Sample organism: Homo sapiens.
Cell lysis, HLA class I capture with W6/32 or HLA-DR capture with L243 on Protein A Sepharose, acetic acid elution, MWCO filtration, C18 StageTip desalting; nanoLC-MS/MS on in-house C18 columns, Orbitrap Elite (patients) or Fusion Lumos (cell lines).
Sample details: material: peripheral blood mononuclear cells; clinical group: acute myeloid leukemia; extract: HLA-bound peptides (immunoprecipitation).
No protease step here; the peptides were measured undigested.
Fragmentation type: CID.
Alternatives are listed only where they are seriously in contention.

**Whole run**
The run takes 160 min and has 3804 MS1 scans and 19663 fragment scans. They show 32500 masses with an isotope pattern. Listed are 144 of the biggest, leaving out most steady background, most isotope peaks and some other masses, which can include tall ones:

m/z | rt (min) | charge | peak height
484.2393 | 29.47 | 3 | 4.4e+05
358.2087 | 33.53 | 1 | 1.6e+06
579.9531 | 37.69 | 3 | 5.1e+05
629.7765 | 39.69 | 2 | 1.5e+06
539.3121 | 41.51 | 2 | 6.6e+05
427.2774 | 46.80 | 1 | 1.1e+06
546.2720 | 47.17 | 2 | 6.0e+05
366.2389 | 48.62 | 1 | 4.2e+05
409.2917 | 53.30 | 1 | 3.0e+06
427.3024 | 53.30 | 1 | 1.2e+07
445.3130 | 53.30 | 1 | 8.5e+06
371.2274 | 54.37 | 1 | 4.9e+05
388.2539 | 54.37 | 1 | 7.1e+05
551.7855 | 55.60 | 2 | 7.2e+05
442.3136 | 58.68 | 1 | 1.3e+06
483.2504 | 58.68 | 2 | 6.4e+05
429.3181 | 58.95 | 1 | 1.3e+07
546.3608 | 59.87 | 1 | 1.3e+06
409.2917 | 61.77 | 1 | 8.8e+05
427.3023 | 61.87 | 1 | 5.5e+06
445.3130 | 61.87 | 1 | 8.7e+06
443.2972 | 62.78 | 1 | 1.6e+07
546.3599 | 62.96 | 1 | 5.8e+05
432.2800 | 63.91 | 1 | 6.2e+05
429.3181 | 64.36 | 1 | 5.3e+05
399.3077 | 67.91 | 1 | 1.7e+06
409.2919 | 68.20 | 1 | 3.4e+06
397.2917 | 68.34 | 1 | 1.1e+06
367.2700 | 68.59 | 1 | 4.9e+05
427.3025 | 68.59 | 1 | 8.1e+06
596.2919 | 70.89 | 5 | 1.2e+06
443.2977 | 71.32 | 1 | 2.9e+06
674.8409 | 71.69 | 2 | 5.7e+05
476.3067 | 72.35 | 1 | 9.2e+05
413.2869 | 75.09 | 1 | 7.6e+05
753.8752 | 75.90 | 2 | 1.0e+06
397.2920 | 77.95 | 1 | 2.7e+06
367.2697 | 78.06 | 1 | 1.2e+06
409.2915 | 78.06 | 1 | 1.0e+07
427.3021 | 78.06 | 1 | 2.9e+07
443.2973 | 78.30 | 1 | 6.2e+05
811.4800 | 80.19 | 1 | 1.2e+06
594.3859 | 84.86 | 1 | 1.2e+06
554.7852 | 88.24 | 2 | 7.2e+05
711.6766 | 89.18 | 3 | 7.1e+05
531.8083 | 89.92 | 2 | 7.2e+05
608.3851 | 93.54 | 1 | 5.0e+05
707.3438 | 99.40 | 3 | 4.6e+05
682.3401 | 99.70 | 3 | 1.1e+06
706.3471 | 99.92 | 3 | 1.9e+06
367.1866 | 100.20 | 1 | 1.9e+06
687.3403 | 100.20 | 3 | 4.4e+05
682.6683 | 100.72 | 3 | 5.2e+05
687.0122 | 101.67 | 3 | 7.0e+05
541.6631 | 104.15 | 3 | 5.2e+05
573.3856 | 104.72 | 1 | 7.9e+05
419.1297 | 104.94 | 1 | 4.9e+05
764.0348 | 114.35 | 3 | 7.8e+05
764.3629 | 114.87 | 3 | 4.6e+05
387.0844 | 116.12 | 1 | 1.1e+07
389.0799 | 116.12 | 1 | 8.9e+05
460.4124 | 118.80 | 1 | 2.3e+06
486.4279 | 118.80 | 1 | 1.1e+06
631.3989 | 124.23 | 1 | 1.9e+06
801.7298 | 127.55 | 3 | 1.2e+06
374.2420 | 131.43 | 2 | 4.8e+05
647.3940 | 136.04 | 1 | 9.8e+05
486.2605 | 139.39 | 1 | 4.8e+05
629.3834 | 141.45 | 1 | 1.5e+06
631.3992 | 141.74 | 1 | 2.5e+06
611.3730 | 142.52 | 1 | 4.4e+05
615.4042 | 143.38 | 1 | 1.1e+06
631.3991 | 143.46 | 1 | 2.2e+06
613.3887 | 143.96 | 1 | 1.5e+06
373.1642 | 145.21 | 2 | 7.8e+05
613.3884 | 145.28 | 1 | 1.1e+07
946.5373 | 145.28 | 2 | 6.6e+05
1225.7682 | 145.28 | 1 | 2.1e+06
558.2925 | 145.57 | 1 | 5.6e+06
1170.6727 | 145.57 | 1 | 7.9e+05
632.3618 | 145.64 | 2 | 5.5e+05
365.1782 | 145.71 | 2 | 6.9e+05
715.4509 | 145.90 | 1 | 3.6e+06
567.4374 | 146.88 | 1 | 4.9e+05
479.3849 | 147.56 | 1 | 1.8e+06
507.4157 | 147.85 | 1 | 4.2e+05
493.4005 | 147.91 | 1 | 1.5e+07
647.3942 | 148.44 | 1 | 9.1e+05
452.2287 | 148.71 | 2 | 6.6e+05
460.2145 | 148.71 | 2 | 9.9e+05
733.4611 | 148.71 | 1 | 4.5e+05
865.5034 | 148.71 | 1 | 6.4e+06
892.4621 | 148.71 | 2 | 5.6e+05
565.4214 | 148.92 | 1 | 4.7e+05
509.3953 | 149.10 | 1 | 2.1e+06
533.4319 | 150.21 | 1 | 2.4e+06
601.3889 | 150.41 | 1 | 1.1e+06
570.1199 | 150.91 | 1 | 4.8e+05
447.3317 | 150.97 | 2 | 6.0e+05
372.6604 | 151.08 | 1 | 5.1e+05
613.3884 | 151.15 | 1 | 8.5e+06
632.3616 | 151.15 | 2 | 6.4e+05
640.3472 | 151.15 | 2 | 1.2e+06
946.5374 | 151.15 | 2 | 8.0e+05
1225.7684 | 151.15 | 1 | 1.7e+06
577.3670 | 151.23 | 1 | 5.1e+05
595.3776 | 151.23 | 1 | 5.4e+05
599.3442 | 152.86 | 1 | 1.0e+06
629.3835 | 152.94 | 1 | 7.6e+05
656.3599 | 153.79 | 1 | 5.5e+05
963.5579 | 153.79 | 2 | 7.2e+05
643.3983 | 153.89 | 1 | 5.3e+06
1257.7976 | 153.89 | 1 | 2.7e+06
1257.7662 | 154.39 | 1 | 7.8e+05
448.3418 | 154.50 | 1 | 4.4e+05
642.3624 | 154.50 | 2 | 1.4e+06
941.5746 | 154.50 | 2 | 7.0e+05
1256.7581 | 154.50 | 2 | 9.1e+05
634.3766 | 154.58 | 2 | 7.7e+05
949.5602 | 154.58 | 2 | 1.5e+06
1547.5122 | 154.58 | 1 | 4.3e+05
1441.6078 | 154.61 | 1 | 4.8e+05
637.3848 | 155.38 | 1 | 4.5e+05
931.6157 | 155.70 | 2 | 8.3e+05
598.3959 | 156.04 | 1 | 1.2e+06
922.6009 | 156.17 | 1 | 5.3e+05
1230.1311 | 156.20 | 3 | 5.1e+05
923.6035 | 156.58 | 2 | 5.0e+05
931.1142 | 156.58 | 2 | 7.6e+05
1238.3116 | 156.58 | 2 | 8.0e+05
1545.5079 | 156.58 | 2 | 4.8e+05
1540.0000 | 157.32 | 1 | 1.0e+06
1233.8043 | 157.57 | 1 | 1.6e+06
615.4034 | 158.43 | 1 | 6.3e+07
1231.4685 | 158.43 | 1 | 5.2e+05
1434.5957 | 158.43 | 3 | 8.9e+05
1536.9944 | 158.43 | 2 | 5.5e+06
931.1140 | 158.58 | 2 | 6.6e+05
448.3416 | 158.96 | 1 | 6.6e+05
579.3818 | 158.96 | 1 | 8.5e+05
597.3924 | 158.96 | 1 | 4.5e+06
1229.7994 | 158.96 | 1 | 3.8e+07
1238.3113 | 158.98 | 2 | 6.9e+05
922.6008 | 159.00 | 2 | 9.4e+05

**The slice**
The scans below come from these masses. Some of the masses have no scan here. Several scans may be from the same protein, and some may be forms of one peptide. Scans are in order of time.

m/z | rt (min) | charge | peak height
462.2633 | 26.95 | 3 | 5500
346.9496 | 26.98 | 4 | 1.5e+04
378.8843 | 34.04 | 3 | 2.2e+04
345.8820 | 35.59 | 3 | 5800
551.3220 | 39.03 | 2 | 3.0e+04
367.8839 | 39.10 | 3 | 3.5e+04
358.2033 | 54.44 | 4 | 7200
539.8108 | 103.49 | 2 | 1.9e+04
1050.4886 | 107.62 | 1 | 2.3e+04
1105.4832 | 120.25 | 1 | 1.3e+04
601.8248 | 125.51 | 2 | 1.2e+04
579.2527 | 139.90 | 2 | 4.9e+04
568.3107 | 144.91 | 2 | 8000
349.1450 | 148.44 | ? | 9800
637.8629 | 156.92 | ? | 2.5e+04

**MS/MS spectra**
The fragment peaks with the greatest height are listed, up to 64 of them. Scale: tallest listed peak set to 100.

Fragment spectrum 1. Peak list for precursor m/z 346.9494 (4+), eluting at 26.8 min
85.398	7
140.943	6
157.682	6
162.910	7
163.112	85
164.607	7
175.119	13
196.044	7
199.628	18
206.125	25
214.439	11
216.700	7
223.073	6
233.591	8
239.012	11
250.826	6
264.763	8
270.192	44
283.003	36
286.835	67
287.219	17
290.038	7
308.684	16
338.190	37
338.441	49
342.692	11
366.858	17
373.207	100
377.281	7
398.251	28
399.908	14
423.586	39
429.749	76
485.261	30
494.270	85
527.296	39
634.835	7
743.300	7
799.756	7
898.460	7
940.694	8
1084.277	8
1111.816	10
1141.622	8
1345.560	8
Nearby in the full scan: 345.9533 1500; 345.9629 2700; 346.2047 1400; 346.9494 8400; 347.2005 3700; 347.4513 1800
Candidates, best first:
1. RIQELEERRR (prob. 99%)
Source protein: EP300-interacting inhibitor of differentiation 2 (EID2, Q8N6I1)
Peak identities: 373.207: y5++; 163.112: y3+++; 494.270: y7++; 429.749: y6++; 286.835: y6+++; 270.192: b2; 527.296: b4; 485.261: y7-H2O++; 398.251: b3; 206.125: y4+++; 199.628: b3++; 308.684: y4++; 175.119: y1; 342.692: precursor-NH3++++; 898.460: b7

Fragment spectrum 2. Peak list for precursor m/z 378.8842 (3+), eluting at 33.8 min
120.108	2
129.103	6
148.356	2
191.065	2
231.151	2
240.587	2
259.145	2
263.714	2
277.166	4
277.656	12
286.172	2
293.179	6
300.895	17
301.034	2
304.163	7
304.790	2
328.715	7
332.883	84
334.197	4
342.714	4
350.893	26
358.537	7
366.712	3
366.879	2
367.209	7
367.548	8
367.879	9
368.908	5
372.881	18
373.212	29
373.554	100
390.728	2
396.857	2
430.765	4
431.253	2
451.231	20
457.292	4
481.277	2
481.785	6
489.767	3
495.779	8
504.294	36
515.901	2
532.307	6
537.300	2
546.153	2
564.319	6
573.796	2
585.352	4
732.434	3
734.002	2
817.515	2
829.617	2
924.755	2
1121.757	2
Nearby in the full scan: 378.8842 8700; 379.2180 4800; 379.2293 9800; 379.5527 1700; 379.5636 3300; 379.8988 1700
Candidates, best first:
1. ATRKNLFER (prob. 99%)
Source protein: RecQ-like DNA helicase BLM (BLM, P54132)
Peak identities: 373.212: precursor-NH3+++; 451.231: y3; 372.881: precursor-H2O+++; 277.656: b5-NH3++; 304.163: y2; 481.785: y7++; 564.319: y4; 532.307: y8++; 457.292: b4; 342.714: b6++; 334.197: b6-NH3++; 277.166: b5-H2O++; 286.172: b5++

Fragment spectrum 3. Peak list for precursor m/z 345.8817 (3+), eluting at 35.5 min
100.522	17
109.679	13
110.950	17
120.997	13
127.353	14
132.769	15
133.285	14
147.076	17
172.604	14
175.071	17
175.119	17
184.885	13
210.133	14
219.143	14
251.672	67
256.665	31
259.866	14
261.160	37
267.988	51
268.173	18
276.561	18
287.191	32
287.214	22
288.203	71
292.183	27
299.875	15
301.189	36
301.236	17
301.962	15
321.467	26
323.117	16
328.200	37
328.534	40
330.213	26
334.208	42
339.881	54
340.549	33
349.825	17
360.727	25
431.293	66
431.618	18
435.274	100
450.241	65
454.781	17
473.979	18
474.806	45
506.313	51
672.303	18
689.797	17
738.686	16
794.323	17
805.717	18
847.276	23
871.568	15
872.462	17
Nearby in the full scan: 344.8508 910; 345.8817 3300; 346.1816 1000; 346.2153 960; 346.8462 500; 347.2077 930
Candidates, best first:
1. SSKKVAFLR (prob. 99%)
Source protein: 28S rRNA (cytosine(4447)-C(5))-methyltransferase (NOP2, P46087)
Peak identities: 435.274: y3; 288.203: y2; 431.293: y7++; 339.881: precursor-H2O+++; 506.313: y4; 474.806: y8++; 301.189: b6++; 256.665: b5-H2O++; 292.183: b6-H2O++; 175.071: b2; 175.119: y1; 147.076: a2

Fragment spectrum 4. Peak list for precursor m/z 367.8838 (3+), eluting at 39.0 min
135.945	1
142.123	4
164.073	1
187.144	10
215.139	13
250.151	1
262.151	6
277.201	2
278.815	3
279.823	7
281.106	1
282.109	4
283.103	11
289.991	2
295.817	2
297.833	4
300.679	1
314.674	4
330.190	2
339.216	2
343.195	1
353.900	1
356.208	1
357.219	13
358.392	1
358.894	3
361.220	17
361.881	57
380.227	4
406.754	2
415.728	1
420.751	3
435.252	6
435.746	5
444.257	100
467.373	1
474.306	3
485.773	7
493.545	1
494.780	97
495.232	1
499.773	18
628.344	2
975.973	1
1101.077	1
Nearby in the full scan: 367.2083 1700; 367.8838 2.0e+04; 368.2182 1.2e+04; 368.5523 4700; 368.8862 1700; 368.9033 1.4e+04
Candidates, best first:
1. ITQRELVSR (prob. 99%)
Source protein: Prohibitin 1 (PHB1, P35232)
Peak identities: 444.257: y7++; 494.780: y8++; 361.881: precursor-H2O+++; 361.220: y3; 215.139: b2; 187.144: a2; 485.773: y8-H2O++; 262.151: y2; 435.252: y7-H2O++; 435.746: y7-NH3++; 380.227: y6++; 314.674: b5++; 474.306: y4; 420.751: b7++; 330.190: y8+++; 628.344: b5; 250.151: b4++; 343.195: b3

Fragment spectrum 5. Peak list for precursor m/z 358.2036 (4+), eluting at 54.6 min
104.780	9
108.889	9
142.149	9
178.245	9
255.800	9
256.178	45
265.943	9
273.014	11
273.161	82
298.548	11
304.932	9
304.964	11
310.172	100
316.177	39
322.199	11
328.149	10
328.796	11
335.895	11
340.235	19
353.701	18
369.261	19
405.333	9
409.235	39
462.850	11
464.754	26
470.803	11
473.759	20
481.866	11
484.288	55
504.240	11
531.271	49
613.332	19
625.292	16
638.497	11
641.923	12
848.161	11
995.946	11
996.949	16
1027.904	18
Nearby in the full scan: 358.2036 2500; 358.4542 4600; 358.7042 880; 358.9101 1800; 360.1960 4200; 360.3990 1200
Candidates, best first:
1. RVIDEAKKWER (prob. 90%)
Source protein: Golgin subfamily B member 1 (GOLGB1, Q14789)
Peak identities: 273.161: y6+++; 484.288: b4; 531.271: y8++; 256.178: b2; 316.177: y7+++; 409.235: y6++; 464.754: y7-H2O++; 473.759: y7++; 369.261: b3; 613.332: b5; 353.701: precursor-H2O++++

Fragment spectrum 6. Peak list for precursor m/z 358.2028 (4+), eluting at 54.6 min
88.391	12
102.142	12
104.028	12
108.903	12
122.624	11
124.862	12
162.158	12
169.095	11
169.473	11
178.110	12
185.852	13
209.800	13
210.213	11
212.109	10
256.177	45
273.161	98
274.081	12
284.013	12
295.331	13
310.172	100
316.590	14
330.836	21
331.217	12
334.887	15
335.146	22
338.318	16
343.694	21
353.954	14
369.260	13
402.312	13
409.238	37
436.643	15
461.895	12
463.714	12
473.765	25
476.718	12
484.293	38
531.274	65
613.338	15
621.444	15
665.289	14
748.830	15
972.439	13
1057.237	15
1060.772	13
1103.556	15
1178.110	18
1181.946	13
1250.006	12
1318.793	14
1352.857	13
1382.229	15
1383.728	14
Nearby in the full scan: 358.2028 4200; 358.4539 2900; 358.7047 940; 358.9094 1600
The same precursor as scan 5 and at about the same time. Recurring here: that scan's b2, b3, b4, b5, y6++, y6+++, y7++ and y8++.
Candidates, best first:
1. RVIDEAKKWER (prob. 90%)
Source protein: Golgin subfamily B member 1 (GOLGB1, Q14789)
Peak identities: 273.161: y6+++; 531.274: y8++; 256.177: b2; 484.293: b4; 409.238: y6++; 473.765: y7++; 613.338: b5; 369.260: b3

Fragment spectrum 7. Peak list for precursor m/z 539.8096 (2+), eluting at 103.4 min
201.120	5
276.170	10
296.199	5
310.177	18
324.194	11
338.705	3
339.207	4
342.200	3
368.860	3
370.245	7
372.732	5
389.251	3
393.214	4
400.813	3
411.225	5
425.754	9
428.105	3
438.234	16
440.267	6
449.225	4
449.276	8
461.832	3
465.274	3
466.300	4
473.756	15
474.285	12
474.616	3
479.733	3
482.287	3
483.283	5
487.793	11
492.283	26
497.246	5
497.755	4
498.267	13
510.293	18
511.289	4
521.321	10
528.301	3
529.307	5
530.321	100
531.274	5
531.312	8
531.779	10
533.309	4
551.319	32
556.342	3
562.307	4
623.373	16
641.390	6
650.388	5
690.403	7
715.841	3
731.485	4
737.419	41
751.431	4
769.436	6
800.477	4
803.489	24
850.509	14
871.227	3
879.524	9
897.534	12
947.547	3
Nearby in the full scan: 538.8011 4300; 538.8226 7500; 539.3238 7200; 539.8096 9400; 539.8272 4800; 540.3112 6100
Candidates, best first:
1. EVISVLQKY (prob. 99%)
Source protein: RecQ-like DNA helicase BLM (BLM, P54132)
Peak identities: 737.419: y6; 551.319: y4; 310.177: y2; 510.293: b5-H2O; 438.234: y3; 623.373: b6-H2O; 850.509: y7; 897.534: b8; 324.194: b3-H2O; 425.754: y7++; 879.524: b8-H2O; 449.276: b8++; 370.245: int(LQK); 769.436: b7; 641.390: b6; 440.267: b8-H2O++; 411.225: b4-H2O; 650.388: y5; 201.120: a2; 533.309: y4-H2O; 751.431: b7-H2O; 528.301: b5; 342.200: b3

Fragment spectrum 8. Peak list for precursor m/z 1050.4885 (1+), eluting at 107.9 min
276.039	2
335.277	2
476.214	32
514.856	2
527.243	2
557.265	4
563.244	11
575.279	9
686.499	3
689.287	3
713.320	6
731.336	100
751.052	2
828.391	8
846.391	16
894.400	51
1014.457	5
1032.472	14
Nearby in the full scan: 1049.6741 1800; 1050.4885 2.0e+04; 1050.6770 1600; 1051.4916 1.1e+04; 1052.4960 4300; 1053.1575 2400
Candidates, best first:
1. GVYPASPSSW (prob. 99%)
Source protein: Carnitine O-palmitoyltransferase 1, liver isoform (CPT1A, P50416)
Peak identities: 731.336: y7; 894.400: y8; 476.214: y4; 846.391: b9; 1032.472: precursor-H2O; 563.244: y5; 575.279: b6; 828.391: b9-H2O; 713.320: y7-H2O; 557.265: b6-H2O; 527.243: int(PASPSS)

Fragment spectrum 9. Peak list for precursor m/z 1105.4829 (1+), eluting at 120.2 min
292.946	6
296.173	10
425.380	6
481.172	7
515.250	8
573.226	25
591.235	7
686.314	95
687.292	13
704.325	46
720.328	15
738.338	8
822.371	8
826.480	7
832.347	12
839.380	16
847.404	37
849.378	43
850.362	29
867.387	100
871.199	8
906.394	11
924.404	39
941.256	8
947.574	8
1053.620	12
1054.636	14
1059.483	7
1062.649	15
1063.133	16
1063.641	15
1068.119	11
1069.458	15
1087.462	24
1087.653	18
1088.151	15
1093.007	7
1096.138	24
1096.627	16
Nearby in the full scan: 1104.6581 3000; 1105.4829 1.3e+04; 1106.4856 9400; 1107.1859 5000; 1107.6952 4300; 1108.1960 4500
Candidates, best first:
1. EEFGQLYGY (prob. 99%)
Source protein: Cathepsin W (CTSW, P56202)
Peak identities: 867.387: b7; 686.314: b6-H2O; 704.325: b6; 849.378: b7-H2O; 924.404: b8; 847.404: y7; 850.362: b7-NH3; 573.226: b5-H2O; 1087.462: precursor-H2O; 687.292: b6-NH3; 906.394: b8-H2O; 515.250: y4; 591.235: b5

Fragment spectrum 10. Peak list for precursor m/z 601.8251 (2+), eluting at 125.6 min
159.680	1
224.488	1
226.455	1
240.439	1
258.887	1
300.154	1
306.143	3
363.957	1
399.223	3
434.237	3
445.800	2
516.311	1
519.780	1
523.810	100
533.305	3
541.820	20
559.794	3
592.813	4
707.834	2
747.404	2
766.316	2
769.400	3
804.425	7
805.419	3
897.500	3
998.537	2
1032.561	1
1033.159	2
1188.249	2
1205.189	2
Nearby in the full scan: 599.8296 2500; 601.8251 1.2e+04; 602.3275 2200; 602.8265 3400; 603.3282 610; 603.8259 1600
Candidates, best first:
1. DLAVGDVVKTW (prob. 99%)
Source protein: Fermitin family homolog 3 (FERMT3, Q86UX7)
Peak identities: 804.425: y7; 592.813: precursor-H2O++; 897.500: b9; 434.237: y3; 399.223: b4; 769.400: b8; 306.143: y2; 533.305: y4; 998.537: b10; 747.404: y6; 300.154: b3

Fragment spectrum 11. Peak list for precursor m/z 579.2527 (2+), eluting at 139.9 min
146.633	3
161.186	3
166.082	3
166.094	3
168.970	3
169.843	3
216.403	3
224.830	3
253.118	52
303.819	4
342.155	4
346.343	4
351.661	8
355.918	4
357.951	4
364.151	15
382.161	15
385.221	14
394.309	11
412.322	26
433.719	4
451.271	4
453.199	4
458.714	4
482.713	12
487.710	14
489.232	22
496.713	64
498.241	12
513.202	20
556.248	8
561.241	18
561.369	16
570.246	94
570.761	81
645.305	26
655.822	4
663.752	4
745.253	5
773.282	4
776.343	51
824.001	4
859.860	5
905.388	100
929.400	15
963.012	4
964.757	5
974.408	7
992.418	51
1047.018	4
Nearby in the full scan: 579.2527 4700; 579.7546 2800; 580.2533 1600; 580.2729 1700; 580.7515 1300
Candidates, best first:
1. DIREMMESF (prob. 99%)
Source protein: RNA-binding protein 5 (RBM5, P52756)
Peak identities: 905.388: b7; 570.246: precursor-H2O++; 496.713: b8++; 253.118: y2; 776.343: b6; 992.418: b8; 645.305: b5; 513.202: y4; 364.151: y3-H2O; 382.161: y3; 487.710: b8-H2O++; 385.221: b3; 974.408: b8-H2O; 773.282: y6; 453.199: b7++

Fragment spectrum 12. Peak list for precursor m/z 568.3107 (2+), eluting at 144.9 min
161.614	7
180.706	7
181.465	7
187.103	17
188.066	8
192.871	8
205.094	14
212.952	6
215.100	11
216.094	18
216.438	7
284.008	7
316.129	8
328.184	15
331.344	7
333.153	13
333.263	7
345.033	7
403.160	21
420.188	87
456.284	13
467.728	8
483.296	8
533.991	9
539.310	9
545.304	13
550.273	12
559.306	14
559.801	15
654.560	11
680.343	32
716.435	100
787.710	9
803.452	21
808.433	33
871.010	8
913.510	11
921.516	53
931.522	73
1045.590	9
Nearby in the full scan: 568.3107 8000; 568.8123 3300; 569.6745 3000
Candidates, best first:
1. DVLKFISQW (prob. 99%)
Source protein: Intraflagellar transport protein 172 homolog (IFT172, Q9UG01)
Peak identities: 716.435: b6; 420.188: y3; 931.522: b8; 921.516: y7; 808.433: y6; 680.343: y5; 403.160: y3-NH3; 803.452: b7; 559.801: precursor-NH3++; 328.184: b3; 559.306: precursor-H2O++; 205.094: y1; 333.153: y2; 456.284: b4; 215.100: b2; 913.510: b8-H2O; 316.129: y2-NH3

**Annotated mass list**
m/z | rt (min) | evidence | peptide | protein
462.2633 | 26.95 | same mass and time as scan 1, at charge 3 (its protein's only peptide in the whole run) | RIQELEERRR | EID2 (rests on one peptide)
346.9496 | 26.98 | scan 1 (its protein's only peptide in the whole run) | RIQELEERRR | EID2 (rests on one peptide)
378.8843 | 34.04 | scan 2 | ATRKNLFER | BLM
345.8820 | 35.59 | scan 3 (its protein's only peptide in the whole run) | SSKKVAFLR | NOP2 (rests on one peptide)
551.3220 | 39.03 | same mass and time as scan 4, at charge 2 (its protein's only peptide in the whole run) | ITQRELVSR | PHB1 (rests on one peptide)
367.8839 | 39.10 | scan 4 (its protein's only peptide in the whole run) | ITQRELVSR | PHB1 (rests on one peptide)
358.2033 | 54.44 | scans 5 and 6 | RVIDEAKKWER | GOLGB1
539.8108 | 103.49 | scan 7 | EVISVLQKY | BLM
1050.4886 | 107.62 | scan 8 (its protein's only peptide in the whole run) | GVYPASPSSW | CPT1A (rests on one peptide)
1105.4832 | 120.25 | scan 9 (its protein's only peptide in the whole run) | EEFGQLYGY | CTSW (rests on one peptide)
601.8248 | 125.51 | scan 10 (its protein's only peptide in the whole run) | DLAVGDVVKTW | FERMT3 (rests on one peptide)
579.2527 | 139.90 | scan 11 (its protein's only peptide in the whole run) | DIREMMESF | RBM5 (rests on one peptide)
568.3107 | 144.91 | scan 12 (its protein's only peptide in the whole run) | DVLKFISQW | IFT172 (rests on one peptide)
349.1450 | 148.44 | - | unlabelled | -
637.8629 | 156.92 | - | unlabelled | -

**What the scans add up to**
- Scans 2 and 7: 2 peptides of RecQ-like DNA helicase BLM (BLM, P54132). These scans cover residues 481-489 and 1277-1285 of its 1417 residues.